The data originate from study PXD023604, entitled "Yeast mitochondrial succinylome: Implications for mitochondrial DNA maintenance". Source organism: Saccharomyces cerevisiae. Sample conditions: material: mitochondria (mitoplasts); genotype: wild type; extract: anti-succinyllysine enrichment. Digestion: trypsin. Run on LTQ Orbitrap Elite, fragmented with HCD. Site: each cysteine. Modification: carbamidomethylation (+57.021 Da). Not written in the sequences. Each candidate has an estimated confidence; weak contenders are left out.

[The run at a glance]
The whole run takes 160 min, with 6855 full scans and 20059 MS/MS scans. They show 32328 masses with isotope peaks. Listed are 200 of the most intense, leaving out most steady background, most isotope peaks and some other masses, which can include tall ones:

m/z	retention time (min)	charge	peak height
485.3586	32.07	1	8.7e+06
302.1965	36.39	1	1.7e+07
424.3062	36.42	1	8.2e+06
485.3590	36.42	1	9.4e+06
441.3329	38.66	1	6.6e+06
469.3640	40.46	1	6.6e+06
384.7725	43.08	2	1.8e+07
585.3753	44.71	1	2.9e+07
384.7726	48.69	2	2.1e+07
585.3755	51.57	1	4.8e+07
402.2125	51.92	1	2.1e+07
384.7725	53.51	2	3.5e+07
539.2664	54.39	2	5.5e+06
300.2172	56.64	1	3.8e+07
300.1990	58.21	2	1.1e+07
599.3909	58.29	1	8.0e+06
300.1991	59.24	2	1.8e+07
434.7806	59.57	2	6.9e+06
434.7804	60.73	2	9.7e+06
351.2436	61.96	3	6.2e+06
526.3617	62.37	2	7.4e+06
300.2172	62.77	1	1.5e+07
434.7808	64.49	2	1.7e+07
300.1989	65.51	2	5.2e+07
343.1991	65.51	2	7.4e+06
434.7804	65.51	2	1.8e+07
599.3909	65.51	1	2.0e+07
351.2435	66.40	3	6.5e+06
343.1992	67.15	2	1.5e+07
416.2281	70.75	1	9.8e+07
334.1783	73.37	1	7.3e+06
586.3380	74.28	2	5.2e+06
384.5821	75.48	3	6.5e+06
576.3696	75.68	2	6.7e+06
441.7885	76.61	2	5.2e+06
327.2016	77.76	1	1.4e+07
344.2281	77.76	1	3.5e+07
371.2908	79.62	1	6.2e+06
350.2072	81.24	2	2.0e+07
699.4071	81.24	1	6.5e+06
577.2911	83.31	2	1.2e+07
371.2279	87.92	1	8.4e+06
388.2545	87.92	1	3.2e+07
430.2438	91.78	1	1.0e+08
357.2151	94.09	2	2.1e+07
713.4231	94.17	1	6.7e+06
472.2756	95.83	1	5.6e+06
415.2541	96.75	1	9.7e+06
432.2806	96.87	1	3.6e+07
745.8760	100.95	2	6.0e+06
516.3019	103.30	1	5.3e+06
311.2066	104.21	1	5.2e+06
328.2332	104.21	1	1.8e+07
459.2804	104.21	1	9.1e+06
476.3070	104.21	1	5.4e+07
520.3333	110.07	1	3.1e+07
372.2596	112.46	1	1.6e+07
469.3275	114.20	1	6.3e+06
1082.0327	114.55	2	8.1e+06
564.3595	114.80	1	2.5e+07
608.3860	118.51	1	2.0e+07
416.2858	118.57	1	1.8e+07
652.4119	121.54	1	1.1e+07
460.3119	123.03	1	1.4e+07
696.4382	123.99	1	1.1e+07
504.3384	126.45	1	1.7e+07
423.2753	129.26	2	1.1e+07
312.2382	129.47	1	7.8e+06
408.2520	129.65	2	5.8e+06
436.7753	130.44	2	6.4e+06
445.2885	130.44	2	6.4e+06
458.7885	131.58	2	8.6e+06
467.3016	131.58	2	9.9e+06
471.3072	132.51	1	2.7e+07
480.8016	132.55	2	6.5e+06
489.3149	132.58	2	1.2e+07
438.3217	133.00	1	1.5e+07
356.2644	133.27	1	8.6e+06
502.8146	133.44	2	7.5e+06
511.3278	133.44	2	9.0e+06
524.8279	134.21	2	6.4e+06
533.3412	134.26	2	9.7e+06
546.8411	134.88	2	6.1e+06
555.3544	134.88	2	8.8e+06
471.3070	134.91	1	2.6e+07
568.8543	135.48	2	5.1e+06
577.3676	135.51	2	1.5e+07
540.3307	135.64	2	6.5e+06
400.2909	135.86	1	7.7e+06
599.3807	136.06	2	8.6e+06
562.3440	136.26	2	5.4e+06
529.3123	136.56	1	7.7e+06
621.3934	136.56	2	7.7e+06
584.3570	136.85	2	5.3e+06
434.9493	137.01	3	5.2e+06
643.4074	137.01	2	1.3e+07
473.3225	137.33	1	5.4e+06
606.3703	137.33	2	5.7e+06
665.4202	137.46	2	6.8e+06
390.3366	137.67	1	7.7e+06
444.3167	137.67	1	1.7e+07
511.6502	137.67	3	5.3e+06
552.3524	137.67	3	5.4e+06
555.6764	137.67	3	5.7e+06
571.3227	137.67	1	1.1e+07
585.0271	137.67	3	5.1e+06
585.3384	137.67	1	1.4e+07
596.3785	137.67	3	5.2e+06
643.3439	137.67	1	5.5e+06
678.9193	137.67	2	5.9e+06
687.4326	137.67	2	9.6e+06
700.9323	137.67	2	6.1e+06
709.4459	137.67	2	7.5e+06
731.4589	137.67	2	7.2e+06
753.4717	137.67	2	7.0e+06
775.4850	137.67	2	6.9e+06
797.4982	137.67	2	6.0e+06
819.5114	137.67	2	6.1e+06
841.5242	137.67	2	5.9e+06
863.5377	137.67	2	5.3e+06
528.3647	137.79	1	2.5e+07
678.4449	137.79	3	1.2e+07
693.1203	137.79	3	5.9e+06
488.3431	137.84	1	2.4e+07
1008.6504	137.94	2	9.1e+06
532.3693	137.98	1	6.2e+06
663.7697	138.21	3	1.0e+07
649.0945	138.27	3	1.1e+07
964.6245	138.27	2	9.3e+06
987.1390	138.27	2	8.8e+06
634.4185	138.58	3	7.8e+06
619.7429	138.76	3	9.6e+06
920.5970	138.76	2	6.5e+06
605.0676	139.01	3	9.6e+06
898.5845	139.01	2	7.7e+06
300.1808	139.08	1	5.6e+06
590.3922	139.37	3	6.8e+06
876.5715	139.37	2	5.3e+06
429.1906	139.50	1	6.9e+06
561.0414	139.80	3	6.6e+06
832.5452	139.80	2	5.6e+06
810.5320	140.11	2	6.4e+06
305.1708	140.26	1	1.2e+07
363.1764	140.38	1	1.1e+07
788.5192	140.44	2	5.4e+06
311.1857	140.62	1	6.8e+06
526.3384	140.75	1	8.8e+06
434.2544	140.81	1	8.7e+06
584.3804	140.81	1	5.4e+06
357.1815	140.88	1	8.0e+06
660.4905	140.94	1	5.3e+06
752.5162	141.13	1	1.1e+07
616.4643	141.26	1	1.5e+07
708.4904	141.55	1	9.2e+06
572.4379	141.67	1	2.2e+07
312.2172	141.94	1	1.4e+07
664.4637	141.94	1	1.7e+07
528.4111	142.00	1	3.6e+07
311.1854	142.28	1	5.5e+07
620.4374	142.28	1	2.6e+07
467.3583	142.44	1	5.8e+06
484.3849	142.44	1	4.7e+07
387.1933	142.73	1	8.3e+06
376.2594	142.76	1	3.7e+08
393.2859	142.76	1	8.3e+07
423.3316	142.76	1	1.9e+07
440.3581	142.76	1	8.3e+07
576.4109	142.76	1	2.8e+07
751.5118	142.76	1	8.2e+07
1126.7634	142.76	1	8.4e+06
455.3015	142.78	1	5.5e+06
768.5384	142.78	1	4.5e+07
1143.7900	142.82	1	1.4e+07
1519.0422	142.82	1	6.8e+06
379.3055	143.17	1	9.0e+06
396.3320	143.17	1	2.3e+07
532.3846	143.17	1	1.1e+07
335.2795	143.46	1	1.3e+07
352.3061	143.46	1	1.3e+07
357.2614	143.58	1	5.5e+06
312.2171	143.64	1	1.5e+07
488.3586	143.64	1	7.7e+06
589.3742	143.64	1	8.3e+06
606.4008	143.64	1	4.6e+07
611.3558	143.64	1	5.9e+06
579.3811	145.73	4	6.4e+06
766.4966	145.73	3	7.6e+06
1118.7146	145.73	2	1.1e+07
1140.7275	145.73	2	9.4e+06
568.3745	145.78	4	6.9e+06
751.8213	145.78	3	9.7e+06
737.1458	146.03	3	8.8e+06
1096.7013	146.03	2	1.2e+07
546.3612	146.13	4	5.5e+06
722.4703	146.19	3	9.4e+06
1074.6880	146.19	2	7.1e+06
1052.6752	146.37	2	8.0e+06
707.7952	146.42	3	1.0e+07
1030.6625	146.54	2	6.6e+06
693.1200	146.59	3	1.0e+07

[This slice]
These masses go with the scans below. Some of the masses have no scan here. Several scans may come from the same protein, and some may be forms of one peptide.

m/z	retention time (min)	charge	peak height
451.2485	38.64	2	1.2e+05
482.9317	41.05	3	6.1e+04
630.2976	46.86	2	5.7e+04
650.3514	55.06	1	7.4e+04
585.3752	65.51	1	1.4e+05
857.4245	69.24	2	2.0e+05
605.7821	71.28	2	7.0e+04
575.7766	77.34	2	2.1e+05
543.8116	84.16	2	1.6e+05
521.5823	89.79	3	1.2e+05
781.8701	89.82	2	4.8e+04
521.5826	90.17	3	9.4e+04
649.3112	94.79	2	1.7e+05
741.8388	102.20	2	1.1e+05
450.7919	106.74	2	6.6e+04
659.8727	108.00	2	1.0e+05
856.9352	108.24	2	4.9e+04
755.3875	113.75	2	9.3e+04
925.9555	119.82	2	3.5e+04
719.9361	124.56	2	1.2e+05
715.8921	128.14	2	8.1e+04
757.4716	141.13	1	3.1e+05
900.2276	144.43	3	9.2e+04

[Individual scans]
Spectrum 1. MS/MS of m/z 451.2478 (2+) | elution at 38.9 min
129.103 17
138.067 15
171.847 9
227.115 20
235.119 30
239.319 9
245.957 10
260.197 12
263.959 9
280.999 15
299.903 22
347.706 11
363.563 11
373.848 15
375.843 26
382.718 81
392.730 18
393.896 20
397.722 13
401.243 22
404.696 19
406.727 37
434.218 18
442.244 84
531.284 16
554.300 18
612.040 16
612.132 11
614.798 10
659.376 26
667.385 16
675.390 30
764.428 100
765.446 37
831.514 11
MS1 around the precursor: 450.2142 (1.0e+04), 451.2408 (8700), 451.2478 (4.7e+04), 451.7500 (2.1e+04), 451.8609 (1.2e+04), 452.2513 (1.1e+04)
Marked peaks:
| m/z | ion |
|---|---|
| 227.115 | y2+ |
| 554.300 | y4+ |
| 667.385 | y5+ |
| 764.428 | y6+ |
| 382.718 | y6++ |
| 235.119 | b2+ |
| 675.390 | b5+ |
| 406.727 | b6++ |
| 397.722 | b6-H2O++ |
| 442.244 | precursor-H2O++ |
Peptide call: HPLVK[+100.0160]HA 90%

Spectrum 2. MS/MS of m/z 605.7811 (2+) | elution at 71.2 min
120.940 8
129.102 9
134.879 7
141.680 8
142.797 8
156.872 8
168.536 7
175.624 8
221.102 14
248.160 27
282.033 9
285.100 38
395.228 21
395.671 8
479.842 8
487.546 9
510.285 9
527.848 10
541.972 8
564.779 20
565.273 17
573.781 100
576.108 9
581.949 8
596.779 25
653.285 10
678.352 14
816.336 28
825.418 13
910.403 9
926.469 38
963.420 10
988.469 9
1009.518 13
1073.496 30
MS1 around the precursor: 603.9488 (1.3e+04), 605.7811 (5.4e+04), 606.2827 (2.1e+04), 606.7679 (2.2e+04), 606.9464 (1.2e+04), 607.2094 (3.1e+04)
Marked peaks:
| m/z | ion |
|---|---|
| 248.160 | y2+ |
| 395.228 | y3+ |
| 678.352 | y6+ |
| 825.418 | y7+ |
| 926.469 | y8+ |
| 1073.496 | y9+ |
| 285.100 | b2+ |
| 816.336 | b7+ |
| 963.420 | b8+ |
| 129.102 | y1-H2O+ |
| 221.102 | b2-CH4SO+ |
| 573.781 | precursor-CH4SO++ |
| 596.779 | precursor-H2O++ |
Peptide call: HM[+15.9949]TFGPEFTK 99%

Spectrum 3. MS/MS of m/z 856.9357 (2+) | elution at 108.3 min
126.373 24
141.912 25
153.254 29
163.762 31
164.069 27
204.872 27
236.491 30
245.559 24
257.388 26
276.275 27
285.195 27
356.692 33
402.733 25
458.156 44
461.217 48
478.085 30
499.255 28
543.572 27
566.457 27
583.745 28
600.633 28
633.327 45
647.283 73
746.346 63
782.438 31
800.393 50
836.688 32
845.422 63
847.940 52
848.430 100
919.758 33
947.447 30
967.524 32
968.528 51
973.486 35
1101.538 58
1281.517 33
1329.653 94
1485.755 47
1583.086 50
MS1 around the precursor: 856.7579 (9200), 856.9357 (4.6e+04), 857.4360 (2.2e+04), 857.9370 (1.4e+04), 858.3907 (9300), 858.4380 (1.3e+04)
Marked peaks:
| m/z | ion |
|---|---|
| 461.217 | y4+ |
| 647.283 | y6+ |
| 746.346 | y7+ |
| 845.422 | y8+ |
| 973.486 | y9+ |
| 1101.538 | y10+ |
| 1329.653 | y11+ |
| 1485.755 | y13+ |
| 800.393 | y14++ |
| 967.524 | b8+ |
| 847.940 | precursor-H2O++ |
| 848.430 | precursor-NH3++ |
| 499.255 | internal NGVK[+100.0160] |
Peptide call: INGVK[+100.0160]QQVVGEGTHF 90%

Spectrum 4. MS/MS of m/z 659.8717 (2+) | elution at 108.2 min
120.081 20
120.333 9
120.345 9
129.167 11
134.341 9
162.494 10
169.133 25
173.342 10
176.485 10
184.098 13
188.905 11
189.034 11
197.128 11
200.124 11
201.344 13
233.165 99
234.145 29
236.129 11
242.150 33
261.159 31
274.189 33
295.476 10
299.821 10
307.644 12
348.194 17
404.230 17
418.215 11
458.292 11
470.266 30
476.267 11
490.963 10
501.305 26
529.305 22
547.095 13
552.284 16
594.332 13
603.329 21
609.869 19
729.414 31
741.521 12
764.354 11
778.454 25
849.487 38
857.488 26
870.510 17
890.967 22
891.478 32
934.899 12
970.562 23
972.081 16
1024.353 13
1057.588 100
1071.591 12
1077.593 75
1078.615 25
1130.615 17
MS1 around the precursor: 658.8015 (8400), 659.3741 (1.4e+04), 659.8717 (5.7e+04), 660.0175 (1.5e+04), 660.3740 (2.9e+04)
Marked peaks:
| m/z | ion |
|---|---|
| 274.189 | y2+ |
| 552.284 | y4+ |
| 778.454 | y6+ |
| 849.487 | y7+ |
| 1077.593 | y8+ |
| 603.329 | y9++ |
| 242.150 | b2+ |
| 470.266 | b3+ |
| 594.332 | y9-H2O++ |
Peptide call: LQK[+100.0160]AIIYDVR 90%

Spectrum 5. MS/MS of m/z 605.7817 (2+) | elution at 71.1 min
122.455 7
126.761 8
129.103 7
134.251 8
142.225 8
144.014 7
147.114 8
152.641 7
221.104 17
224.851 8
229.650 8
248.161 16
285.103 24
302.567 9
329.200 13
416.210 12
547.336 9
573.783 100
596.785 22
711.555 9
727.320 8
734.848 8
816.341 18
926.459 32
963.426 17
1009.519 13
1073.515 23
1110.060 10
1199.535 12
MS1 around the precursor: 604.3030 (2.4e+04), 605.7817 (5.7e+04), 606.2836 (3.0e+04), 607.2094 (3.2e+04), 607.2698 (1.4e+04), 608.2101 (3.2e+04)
The same precursor as scan 2 and at about the same time. Shared peaks include scan 2's b2+, b7+, y2+, y8+ and y9+.
Marked peaks:
| m/z | ion |
|---|---|
| 147.114 | y1+ |
| 248.161 | y2+ |
| 926.459 | y8+ |
| 1073.515 | y9+ |
| 285.103 | b2+ |
| 816.341 | b7+ |
| 129.103 | y1-H2O+ |
| 221.104 | b2-CH4SO+ |
| 573.783 | precursor-CH4SO++ |
| 596.785 | precursor-H2O++ |
Peptide call: HM[+15.9949]TFGPEFTK 99%

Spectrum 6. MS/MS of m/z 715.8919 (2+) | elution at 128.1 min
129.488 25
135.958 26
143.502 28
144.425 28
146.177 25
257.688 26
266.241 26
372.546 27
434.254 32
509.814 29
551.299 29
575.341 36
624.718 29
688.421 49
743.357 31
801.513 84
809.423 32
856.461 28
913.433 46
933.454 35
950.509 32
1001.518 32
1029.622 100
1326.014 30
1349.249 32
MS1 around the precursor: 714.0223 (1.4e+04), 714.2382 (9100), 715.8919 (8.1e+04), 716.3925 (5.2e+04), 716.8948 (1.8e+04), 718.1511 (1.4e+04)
Marked peaks:
| m/z | ion |
|---|---|
| 575.341 | y5+ |
| 688.421 | y6+ |
| 801.513 | y7+ |
| 1029.622 | y8+ |
| 743.357 | b6+ |
Peptide call: [+42.0106]-SNSAK[+100.0160]LIDVITK 90%

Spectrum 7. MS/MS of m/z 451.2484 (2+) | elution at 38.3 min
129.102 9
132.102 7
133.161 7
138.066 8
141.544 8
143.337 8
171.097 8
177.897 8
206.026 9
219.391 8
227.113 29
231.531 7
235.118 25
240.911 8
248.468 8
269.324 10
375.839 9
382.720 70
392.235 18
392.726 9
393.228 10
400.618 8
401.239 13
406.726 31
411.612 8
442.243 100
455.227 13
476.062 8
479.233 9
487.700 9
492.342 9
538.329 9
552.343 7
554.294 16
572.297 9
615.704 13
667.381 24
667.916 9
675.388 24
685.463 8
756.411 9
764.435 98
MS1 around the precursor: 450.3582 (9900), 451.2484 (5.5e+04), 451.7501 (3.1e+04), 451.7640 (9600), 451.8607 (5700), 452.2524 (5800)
Same precursor as scan 1. The peaks in common include scan 1's b2+, b5+, b6++, y2+, y4+, y5+, y6+ and y6++.
Marked peaks:
| m/z | ion |
|---|---|
| 227.113 | y2+ |
| 455.227 | y3+ |
| 554.294 | y4+ |
| 667.381 | y5+ |
| 764.435 | y6+ |
| 382.720 | y6++ |
| 235.118 | b2+ |
| 675.388 | b5+ |
| 406.726 | b6++ |
| 442.243 | precursor-H2O++ |
| 538.329 | internal PLVK[+100.0160] |
Peptide call: HPLVK[+100.0160]HA 90%

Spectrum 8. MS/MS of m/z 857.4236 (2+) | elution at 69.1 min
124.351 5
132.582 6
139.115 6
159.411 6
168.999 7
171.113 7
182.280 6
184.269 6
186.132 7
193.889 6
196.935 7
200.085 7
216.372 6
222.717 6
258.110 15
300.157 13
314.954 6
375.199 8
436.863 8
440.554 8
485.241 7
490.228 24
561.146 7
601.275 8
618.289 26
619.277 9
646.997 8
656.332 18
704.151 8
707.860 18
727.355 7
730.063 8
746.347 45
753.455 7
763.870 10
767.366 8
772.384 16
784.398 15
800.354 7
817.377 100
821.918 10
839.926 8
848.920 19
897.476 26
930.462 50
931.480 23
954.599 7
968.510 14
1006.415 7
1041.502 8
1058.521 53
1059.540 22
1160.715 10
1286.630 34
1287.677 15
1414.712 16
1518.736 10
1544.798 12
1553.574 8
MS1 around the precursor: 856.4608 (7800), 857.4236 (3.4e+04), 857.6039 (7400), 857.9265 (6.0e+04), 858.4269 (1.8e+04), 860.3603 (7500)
Marked peaks:
| m/z | ion |
|---|---|
| 375.199 | y3+ |
| 490.228 | y4+ |
| 618.289 | y5+ |
| 746.347 | y6+ |
| 817.377 | y7+ |
| 930.462 | y8+ |
| 1058.521 | y9+ |
| 1286.630 | y10+ |
| 1414.712 | y11+ |
| 707.860 | y11++ |
| 772.384 | y12++ |
| 821.918 | y13++ |
| 171.113 | b2+ |
| 300.157 | b3+ |
| 656.332 | b5+ |
| 784.398 | b6+ |
| 897.476 | b7+ |
| 968.510 | b8+ |
| 800.354 | y7-NH3+ |
| 1041.502 | y9-NH3+ |
| 763.870 | y12-NH3++ |
| 767.366 | b6-NH3+ |
| 848.920 | precursor-NH3++ |
| 258.110 | internal EQ |
| 485.241 | internal QK[+100.0160]Q |
Peptide call: AVEQK[+100.0160]QIAQQDAER 99%

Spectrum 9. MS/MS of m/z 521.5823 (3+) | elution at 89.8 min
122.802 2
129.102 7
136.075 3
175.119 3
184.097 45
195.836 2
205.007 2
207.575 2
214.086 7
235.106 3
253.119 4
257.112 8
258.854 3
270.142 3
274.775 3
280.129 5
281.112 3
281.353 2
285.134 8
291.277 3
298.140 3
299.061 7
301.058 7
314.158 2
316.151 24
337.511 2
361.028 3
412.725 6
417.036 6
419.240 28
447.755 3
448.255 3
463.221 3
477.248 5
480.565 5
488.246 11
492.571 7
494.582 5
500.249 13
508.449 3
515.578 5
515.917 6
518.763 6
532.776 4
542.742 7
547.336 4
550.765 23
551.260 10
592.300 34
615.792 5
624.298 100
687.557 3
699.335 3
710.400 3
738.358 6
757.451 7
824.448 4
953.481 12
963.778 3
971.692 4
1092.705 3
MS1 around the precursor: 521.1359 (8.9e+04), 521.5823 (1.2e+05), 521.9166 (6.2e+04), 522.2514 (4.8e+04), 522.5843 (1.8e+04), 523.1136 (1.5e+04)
Marked peaks:
| m/z | ion |
|---|---|
| 175.119 | y1+ |
| 419.240 | y3+ |
| 547.336 | y4+ |
| 710.400 | y5+ |
| 824.448 | y6+ |
| 412.725 | y6++ |
| 953.481 | y7+ |
| 477.248 | y7++ |
| 550.765 | y8++ |
| 624.298 | y9++ |
| 738.358 | y10++ |
| 492.571 | y10+++ |
| 316.151 | b2+ |
| 463.221 | b3+ |
| 518.763 | y8-CH4SO++ |
| 592.300 | y9-CH4SO++ |
| 615.792 | y9-NH3++ |
| 298.140 | b2-H2O+ |
| 500.249 | precursor-CH4SO+++ |
| 515.578 | precursor-H2O+++ |
| 136.075 | imm(Y) |
| 515.917 | precursor-H2O+++ isotope |
Peptide call: SK[+100.0160]FM[+15.9949]ENYKPFR 90%

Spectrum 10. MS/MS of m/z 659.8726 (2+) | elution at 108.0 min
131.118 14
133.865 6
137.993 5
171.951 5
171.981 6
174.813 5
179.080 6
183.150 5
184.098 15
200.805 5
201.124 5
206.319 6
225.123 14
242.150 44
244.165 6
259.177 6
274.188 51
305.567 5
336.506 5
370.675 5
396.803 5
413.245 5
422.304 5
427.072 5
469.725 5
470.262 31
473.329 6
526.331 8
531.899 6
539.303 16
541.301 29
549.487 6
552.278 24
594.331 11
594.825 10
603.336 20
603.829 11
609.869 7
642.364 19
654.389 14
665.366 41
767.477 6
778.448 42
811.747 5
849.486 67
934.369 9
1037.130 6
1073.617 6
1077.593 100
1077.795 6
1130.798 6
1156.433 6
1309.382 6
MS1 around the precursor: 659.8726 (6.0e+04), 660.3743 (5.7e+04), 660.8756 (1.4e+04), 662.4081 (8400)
Same precursor as scan 4 and at about the same time. The peaks in common include that scan's b2+, b3+, y2+, y4+, y6+, y7+, y8+ and y9++.
Marked peaks:
| m/z | ion |
|---|---|
| 274.188 | y2+ |
| 552.278 | y4+ |
| 665.366 | y5+ |
| 778.448 | y6+ |
| 849.486 | y7+ |
| 1077.593 | y8+ |
| 539.303 | y8++ |
| 603.336 | y9++ |
| 242.150 | b2+ |
| 470.262 | b3+ |
| 541.301 | b4+ |
| 654.389 | b5+ |
| 767.477 | b6+ |
| 594.331 | y9-H2O++ |
| 594.825 | y9-NH3++ |
| 225.123 | b2-NH3+ |
Peptide call: LQK[+100.0160]AIIYDVR 90%

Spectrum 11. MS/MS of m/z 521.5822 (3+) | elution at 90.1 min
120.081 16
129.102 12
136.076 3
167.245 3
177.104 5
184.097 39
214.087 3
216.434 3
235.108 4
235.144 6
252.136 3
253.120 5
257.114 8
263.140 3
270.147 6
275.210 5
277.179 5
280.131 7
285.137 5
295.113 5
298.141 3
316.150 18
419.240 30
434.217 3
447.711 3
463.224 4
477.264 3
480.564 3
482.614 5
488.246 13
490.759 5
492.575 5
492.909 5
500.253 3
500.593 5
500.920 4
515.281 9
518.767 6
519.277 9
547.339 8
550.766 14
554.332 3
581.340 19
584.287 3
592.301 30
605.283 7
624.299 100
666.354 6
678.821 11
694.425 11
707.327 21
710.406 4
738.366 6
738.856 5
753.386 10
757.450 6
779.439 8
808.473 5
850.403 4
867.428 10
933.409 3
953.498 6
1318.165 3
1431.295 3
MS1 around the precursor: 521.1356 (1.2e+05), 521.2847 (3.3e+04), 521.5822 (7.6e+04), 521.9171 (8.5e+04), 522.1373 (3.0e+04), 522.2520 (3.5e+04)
Same precursor as scan 9 and at about the same time. The peaks in common include scan 9's y3+, y4+, y5+, y7+, y8++, y9++, y10++ and y10+++.
Marked peaks:
| m/z | ion |
|---|---|
| 419.240 | y3+ |
| 547.339 | y4+ |
| 710.406 | y5+ |
| 953.498 | y7+ |
| 550.766 | y8++ |
| 624.299 | y9++ |
| 738.366 | y10++ |
| 492.575 | y10+++ |
| 316.150 | b2+ |
| 463.224 | b3+ |
| 518.767 | y8-CH4SO++ |
| 592.301 | y9-CH4SO++ |
| 298.141 | b2-H2O+ |
| 500.253 | precursor-CH4SO+++ |
| 120.081 | imm(F) |
| 136.076 | imm(Y) |
| 492.909 | y10+++ isotope |
Peptide call: SK[+100.0160]FM[+15.9949]ENYKPFR 90%

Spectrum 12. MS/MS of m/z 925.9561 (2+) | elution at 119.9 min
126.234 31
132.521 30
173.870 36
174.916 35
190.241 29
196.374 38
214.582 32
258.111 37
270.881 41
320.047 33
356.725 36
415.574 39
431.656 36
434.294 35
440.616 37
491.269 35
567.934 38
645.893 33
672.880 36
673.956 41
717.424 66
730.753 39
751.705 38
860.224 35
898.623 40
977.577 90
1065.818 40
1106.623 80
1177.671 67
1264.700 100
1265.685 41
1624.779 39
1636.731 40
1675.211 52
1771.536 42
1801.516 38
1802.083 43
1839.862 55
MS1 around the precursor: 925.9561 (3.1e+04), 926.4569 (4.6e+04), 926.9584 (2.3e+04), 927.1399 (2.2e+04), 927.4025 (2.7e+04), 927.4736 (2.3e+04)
Marked peaks:
| m/z | ion |
|---|---|
| 717.424 | y6+ |
| 977.577 | y8+ |
| 1106.623 | y9+ |
| 1177.671 | y10+ |
| 1264.700 | y11+ |
| 258.111 | b3+ |
Peptide call: AEGEAESAEFISK[+100.0160]ALAK 75% or AEGEAESAEFISKALAK[+100.0160] 10%
Too few site-determining ions to place the modification firmly.

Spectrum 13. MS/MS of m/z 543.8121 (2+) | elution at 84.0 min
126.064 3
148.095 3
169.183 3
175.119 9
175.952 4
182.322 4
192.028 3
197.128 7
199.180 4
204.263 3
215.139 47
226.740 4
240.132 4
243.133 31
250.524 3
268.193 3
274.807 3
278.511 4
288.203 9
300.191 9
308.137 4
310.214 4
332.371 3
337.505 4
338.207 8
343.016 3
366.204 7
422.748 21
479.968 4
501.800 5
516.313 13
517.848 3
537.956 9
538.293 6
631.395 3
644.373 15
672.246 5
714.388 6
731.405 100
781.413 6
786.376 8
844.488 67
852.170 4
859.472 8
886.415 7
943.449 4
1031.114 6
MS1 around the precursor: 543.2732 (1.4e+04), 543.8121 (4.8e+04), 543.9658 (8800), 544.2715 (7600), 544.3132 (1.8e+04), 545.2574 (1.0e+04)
Marked peaks:
| m/z | ion |
|---|---|
| 175.119 | y1+ |
| 288.203 | y2+ |
| 516.313 | y3+ |
| 644.373 | y4+ |
| 731.405 | y5+ |
| 366.204 | y5++ |
| 844.488 | y6+ |
| 422.748 | y6++ |
| 243.133 | b2+ |
| 338.207 | b3-H2O+ |
| 781.413 | b6-H2O+ |
| 215.139 | a2+ |
Peptide call: EIISQK[+100.0160]IR 99%

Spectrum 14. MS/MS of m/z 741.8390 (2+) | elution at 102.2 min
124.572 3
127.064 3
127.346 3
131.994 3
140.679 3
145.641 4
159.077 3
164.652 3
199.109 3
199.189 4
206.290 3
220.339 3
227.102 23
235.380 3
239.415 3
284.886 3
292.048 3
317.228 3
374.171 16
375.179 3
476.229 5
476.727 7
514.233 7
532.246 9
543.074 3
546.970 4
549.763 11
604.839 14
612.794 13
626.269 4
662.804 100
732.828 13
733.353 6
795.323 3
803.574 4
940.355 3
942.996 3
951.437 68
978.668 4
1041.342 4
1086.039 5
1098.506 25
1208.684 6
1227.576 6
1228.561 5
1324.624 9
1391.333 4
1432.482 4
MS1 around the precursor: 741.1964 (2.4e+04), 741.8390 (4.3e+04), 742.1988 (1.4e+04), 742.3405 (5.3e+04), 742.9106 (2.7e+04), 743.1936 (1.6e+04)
Marked peaks:
| m/z | ion |
|---|---|
| 626.269 | y5+ |
| 951.437 | y7+ |
| 476.229 | y7++ |
| 1098.506 | y8+ |
| 549.763 | y8++ |
| 1324.624 | y10+ |
| 662.804 | y10++ |
| 159.077 | b2+ |
| 532.246 | b5+ |
| 514.233 | b5-H2O+ |
| 732.828 | precursor-H2O++ |
| 199.109 | internal TP |
| 227.102 | internal PE |
| 374.171 | internal PEF |
Peptide call: GTPEFPK[+100.0160]CGFSR 90%

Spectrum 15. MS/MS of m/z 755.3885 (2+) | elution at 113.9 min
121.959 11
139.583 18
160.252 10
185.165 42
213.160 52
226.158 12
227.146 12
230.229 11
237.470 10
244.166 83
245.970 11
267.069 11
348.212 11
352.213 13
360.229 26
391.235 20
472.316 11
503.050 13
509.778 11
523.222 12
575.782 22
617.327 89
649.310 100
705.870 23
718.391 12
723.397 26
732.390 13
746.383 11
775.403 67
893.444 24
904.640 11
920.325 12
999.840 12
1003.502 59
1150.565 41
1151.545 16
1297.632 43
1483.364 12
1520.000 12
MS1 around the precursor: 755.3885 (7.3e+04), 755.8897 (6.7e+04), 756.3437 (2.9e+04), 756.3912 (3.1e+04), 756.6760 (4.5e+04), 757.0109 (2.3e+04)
Marked peaks:
| m/z | ion |
|---|---|
| 244.166 | y2+ |
| 391.235 | y3+ |
| 617.327 | y5+ |
| 718.391 | y6+ |
| 775.403 | y7+ |
| 1003.502 | y8+ |
| 1150.565 | y9+ |
| 575.782 | y9++ |
| 1297.632 | y10+ |
| 649.310 | y10++ |
| 213.160 | b2+ |
| 360.229 | b3+ |
| 893.444 | b7+ |
| 226.158 | y2-H2O+ |
| 185.165 | a2+ |
| 746.383 | precursor-H2O++ |
| 523.222 | internal FM[+15.9949]K[+100.0160] |
Peptide call: VLFM[+15.9949]K[+100.0160]GTPEFPK 90%

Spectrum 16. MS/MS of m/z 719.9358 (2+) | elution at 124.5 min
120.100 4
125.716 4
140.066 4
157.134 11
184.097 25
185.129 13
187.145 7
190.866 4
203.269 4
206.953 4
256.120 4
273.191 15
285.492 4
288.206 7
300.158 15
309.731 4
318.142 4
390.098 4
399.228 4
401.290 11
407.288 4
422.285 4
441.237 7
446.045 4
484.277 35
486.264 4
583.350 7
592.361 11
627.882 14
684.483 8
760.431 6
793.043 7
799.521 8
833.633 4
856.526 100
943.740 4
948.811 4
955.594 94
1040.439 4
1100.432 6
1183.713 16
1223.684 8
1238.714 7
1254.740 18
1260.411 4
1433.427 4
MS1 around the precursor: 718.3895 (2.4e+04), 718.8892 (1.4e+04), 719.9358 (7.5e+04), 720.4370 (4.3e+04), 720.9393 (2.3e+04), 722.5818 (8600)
Marked peaks:
| m/z | ion |
|---|---|
| 288.206 | y2+ |
| 401.290 | y3+ |
| 684.483 | y6+ |
| 799.521 | y7+ |
| 856.526 | y8+ |
| 955.594 | y9+ |
| 1183.713 | y10+ |
| 592.361 | y10++ |
| 1254.740 | y11+ |
| 627.882 | y11++ |
| 185.129 | b2+ |
| 484.277 | b4+ |
| 583.350 | b5+ |
| 157.134 | a2+ |
| 300.158 | internal AK[+100.0160] |
| 399.228 | internal AK[+100.0160]V |
Peptide call: ALAK[+100.0160]VGDGLLLIR 99%

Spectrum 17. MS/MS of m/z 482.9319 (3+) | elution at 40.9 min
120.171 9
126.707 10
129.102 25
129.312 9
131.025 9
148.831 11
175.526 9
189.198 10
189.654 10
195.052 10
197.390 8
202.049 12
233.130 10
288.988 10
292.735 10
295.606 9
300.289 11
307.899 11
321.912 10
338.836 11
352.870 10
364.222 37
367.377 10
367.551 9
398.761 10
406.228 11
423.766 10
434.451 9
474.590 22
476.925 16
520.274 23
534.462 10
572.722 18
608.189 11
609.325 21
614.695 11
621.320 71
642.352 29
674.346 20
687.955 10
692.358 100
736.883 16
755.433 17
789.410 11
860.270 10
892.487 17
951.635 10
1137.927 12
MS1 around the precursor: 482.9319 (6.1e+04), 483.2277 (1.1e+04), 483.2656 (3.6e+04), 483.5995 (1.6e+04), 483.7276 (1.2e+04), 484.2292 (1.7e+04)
Marked peaks:
| m/z | ion |
|---|---|
| 406.228 | y4+ |
| 520.274 | y5+ |
| 621.320 | y6+ |
| 692.358 | y7+ |
| 892.487 | y9+ |
| 609.325 | y11++ |
| 642.352 | b5+ |
| 755.433 | b6+ |
| 129.102 | y1-H2O+ |
| 674.346 | y7-H2O+ |
| 476.925 | precursor-H2O+++ |
Peptide call: TKPK[+100.0160]SIATNTGTK 95%

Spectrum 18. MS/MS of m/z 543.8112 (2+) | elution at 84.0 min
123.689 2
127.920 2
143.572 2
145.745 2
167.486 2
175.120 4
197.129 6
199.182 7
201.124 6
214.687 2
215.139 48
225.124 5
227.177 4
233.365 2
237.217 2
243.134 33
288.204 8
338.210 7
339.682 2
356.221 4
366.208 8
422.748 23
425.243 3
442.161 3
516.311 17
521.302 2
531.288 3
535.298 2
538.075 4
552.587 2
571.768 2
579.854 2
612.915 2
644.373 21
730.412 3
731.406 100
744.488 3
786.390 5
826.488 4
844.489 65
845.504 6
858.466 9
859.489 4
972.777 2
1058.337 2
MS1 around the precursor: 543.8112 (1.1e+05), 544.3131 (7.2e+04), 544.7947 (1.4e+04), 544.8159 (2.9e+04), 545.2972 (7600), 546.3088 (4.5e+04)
Same precursor as scan 13 and at about the same time. Shared peaks include that scan's y1+, y2+, y3+, y4+, y5+, y5++, y6+ and y6++.
Marked peaks:
| m/z | ion |
|---|---|
| 175.120 | y1+ |
| 288.204 | y2+ |
| 516.311 | y3+ |
| 644.373 | y4+ |
| 731.406 | y5+ |
| 366.208 | y5++ |
| 844.489 | y6+ |
| 422.748 | y6++ |
| 243.134 | b2+ |
| 356.221 | b3+ |
| 826.488 | y6-H2O+ |
| 225.124 | b2-H2O+ |
| 338.210 | b3-H2O+ |
| 425.243 | b4-H2O+ |
| 215.139 | a2+ |
| 535.298 | precursor-NH3++ |
| 199.182 | internal II-CO |
| 201.124 | internal IS |
| 227.177 | internal II |
Peptide call: EIISQK[+100.0160]IR 99%

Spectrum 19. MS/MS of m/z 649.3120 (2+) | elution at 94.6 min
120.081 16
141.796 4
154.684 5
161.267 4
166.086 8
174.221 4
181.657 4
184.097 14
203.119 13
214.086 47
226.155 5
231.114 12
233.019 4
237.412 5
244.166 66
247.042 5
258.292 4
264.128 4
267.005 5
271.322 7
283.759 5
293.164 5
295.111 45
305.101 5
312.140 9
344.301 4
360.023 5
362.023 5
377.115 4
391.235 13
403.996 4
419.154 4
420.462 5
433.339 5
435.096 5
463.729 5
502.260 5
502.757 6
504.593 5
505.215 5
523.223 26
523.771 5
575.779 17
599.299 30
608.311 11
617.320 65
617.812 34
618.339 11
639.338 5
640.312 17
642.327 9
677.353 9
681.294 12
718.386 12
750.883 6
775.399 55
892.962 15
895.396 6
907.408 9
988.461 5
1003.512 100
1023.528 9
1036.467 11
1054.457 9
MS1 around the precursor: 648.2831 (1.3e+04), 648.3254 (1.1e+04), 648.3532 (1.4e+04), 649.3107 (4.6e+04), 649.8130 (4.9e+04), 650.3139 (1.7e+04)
Compared with scan 15, the neutral mass is about 212.15 Da lighter. Shared peaks include scan 15's y2+, y3+, y6+, y7+, y8+ and y9++. Moved by the same mass: scan 15's b7+ to 681.294 (b5+ here).
Marked peaks:
| m/z | ion |
|---|---|
| 244.166 | y2+ |
| 391.235 | y3+ |
| 718.386 | y6+ |
| 775.399 | y7+ |
| 1003.512 | y8+ |
| 502.260 | y8++ |
| 575.779 | y9++ |
| 295.111 | b2+ |
| 523.223 | b3+ |
| 681.294 | b5+ |
| 1054.457 | b8+ |
| 226.155 | y2-H2O+ |
| 231.114 | b2-CH4SO+ |
| 505.215 | b3-H2O+ |
| 640.312 | precursor-H2O++ |
| 120.081 | imm(F) |
Peptide call: FM[+15.9949]K[+100.0160]GTPEFPK 90%

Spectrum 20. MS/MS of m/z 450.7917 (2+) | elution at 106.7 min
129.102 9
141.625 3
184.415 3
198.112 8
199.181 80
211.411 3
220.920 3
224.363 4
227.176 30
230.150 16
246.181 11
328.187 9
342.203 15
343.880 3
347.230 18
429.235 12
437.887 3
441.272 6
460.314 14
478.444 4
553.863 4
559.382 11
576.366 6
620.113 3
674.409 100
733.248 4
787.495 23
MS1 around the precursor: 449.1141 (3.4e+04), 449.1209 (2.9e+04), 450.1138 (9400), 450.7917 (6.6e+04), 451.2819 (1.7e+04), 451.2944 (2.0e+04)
Marked peaks:
| m/z | ion |
|---|---|
| 246.181 | y2+ |
| 347.230 | y3+ |
| 460.314 | y4+ |
| 559.382 | y5+ |
| 674.409 | y6+ |
| 787.495 | y7+ |
| 227.176 | b2+ |
| 342.203 | b3+ |
| 441.272 | b4+ |
| 199.181 | a2+ |
| 230.150 | internal TK |
| 328.187 | internal IDV |
| 429.235 | internal DVIT |
Peptide call: LIDVITKV 99%

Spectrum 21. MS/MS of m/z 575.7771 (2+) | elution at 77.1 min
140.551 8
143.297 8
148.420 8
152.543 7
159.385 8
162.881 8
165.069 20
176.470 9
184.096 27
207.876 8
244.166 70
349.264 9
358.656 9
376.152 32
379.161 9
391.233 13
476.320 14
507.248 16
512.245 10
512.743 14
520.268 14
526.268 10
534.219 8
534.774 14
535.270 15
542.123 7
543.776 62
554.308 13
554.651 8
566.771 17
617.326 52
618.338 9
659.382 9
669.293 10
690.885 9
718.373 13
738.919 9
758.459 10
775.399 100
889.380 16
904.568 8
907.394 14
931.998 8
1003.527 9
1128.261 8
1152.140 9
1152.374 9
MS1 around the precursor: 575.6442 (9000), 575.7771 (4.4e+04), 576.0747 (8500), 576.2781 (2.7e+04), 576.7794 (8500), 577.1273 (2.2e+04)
Against scan 19, the neutral mass is about 147.07 Da lighter. Shared peaks include that scan's y2+, y3+, y6+, y7+ and y8+. Shifted by that mass: scan 19's b3+ to 376.152 (b2+ here), b5+ to 534.219 (b4+ here), b8+ to 907.394 (b7+ here).
Marked peaks:
| m/z | ion |
|---|---|
| 244.166 | y2+ |
| 391.233 | y3+ |
| 520.268 | y4+ |
| 617.326 | y5+ |
| 718.373 | y6+ |
| 775.399 | y7+ |
| 1003.527 | y8+ |
| 376.152 | b2+ |
| 534.219 | b4+ |
| 907.394 | b7+ |
| 889.380 | b7-H2O+ |
| 543.776 | precursor-CH4SO++ |
| 566.771 | precursor-H2O++ |
Peptide call: M[+15.9949]K[+100.0160]GTPEFPK 90%

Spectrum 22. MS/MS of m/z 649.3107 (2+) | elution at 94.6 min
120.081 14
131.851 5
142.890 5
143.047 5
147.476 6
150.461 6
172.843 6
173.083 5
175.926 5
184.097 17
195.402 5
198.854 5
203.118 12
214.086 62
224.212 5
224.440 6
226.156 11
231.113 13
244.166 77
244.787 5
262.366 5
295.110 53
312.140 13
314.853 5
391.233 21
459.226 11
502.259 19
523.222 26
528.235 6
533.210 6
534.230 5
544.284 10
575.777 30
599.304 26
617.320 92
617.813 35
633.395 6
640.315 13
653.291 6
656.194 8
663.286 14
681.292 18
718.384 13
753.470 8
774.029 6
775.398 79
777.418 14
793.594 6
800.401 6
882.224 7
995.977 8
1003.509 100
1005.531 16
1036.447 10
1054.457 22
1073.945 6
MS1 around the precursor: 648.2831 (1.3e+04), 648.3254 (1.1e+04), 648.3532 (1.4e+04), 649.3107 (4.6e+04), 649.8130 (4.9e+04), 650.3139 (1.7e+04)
Same precursor as scan 19 and at about the same time. Shared peaks include scan 19's b8+, y2+, y3+, y6+, y7+, y8+, y8++ and y9++.
Marked peaks:
| m/z | ion |
|---|---|
| 244.166 | y2+ |
| 391.233 | y3+ |
| 718.384 | y6+ |
| 775.398 | y7+ |
| 1003.509 | y8+ |
| 502.259 | y8++ |
| 575.777 | y9++ |
| 295.110 | b2+ |
| 523.222 | b3+ |
| 681.292 | b5+ |
| 1054.457 | b8+ |
| 226.156 | y2-H2O+ |
| 231.113 | b2-CH4SO+ |
| 459.226 | b3-CH4SO+ |
| 663.286 | b5-H2O+ |
| 1036.447 | b8-H2O+ |
| 120.081 | imm(F) |
Peptide call: FM[+15.9949]K[+100.0160]GTPEFPK 90%

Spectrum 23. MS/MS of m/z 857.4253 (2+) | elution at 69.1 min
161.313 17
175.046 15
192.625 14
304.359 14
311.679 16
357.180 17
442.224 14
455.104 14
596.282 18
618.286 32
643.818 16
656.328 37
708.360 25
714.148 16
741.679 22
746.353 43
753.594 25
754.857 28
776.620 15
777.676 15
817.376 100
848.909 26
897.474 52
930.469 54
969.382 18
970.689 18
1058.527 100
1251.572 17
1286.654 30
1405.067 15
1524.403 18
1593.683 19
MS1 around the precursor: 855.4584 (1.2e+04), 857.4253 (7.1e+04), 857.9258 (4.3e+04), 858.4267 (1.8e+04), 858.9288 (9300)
Same precursor as scan 8 and at about the same time. Recurring here: scan 8's b5+, b7+, y5+, y6+, y7+, y8+, y9+ and y10+.
Marked peaks:
| m/z | ion |
|---|---|
| 618.286 | y5+ |
| 746.353 | y6+ |
| 817.376 | y7+ |
| 930.469 | y8+ |
| 1058.527 | y9+ |
| 1286.654 | y10+ |
| 643.818 | y10++ |
| 656.328 | b5+ |
| 897.474 | b7+ |
| 848.909 | precursor-NH3++ |
| 357.180 | internal QK[+100.0160] |
Peptide call: AVEQK[+100.0160]QIAQQDAER 90%

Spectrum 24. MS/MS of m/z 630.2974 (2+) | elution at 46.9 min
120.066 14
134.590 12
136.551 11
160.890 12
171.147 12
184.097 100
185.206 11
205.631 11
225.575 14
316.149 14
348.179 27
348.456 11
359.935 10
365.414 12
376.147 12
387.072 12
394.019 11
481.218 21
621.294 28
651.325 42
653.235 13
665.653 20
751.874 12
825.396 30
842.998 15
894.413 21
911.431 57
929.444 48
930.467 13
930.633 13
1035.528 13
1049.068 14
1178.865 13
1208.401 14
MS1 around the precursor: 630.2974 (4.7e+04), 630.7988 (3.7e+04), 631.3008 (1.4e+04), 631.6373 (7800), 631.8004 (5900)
Marked peaks:
| m/z | ion |
|---|---|
| 120.066 | y1+ |
| 348.179 | y2+ |
| 481.218 | b5+ |
| 651.325 | b7+ |
| 825.396 | b9+ |
| 894.413 | b10-H2O+ |
| 621.294 | precursor-H2O++ |
Peptide call: HSANAGLSSSK[+100.0160]T 40%

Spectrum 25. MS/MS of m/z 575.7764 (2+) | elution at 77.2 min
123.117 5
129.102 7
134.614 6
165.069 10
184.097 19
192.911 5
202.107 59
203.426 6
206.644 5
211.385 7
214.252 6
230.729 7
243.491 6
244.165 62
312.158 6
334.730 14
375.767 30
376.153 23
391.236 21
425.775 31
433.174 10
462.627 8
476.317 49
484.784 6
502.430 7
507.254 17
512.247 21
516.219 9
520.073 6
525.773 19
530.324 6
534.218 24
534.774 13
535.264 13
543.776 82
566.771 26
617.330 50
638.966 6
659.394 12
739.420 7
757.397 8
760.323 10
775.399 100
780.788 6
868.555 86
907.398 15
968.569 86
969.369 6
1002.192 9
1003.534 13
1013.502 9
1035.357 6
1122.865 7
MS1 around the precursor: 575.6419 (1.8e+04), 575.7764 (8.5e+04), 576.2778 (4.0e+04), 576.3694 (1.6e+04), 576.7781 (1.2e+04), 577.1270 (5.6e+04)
The same precursor as scan 21 and at about the same time. Shared peaks include scan 21's b2+, b4+, b7+, y2+, y3+, y5+ and y7+.
Marked peaks:
| m/z | ion |
|---|---|
| 244.165 | y2+ |
| 391.236 | y3+ |
| 617.330 | y5+ |
| 775.399 | y7+ |
| 376.153 | b2+ |
| 433.174 | b3+ |
| 534.218 | b4+ |
| 760.323 | b6+ |
| 907.398 | b7+ |
| 129.102 | y1-H2O+ |
| 757.397 | y7-H2O+ |
| 312.158 | b2-CH4SO+ |
| 516.219 | b4-H2O+ |
| 543.776 | precursor-CH4SO++ |
| 566.771 | precursor-H2O++ |
Peptide call: M[+15.9949]K[+100.0160]GTPEFPK 90%

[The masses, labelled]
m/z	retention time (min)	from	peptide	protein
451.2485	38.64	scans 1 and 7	HPLVK[+100.0160]HA	YMR31
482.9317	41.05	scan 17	TKPK[+100.0160]SIATNTGTK	PHB1
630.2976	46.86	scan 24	HSANAGLSSSK[+100.0160]T (only a guess)	YMR31, if the peptide is right
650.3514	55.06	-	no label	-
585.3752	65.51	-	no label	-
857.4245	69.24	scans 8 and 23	AVEQK[+100.0160]QIAQQDAER	PHB1
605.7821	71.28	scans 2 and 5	HM[+15.9949]TFGPEFTK	PHB1
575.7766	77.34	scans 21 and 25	M[+15.9949]K[+100.0160]GTPEFPK	GRX5
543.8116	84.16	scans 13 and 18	EIISQK[+100.0160]IR	PHB1
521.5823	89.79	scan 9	SK[+100.0160]FM[+15.9949]ENYKPFR	YMR31
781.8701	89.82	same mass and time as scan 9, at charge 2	SK[+100.0160]FM[+15.9949]ENYKPFR	YMR31
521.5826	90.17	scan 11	SK[+100.0160]FM[+15.9949]ENYKPFR	YMR31
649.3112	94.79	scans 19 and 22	FM[+15.9949]K[+100.0160]GTPEFPK	GRX5
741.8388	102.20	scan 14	GTPEFPK[+100.0160]CGFSR	GRX5
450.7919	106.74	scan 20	LIDVITKV	PHB1
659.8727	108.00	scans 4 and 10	LQK[+100.0160]AIIYDVR	PHB1
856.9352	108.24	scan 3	INGVK[+100.0160]QQVVGEGTHF	PHB1
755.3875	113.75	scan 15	VLFM[+15.9949]K[+100.0160]GTPEFPK	GRX5
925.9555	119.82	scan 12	AEGEAESAEFISK[+100.0160]ALAK (site uncertain)	PHB1
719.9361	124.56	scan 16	ALAK[+100.0160]VGDGLLLIR	PHB1
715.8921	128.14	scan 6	[+42.0106]-SNSAK[+100.0160]LIDVITK	PHB1
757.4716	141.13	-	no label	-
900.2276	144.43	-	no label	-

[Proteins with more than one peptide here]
- Scans 1, 7, 9 and 11: 2 peptides of Alpha-ketoglutarate dehydrogenase subunit 4, mitochondrial (YMR31, P19955). These scans cover residues 24-30 and 54-64 of its 123 residues. Scan 24 may belong here too.
- Scans 2, 3, 4, 5, 6, 8, 10, 12, 13, 16, 17, 18, 20 and 23: 10 peptides of Prohibitin-1 (PHB1, P40961). These scans cover residues 2-14, 44-58, 63-85, 146-153, 174-197 and 216-241 of its 287 residues.
- Scans 14, 15, 19, 21, 22 and 25: 4 peptides of Monothiol glutaredoxin-5, mitochondrial (GRX5, Q02784). These scans cover residues 48-64 of its 150 residues.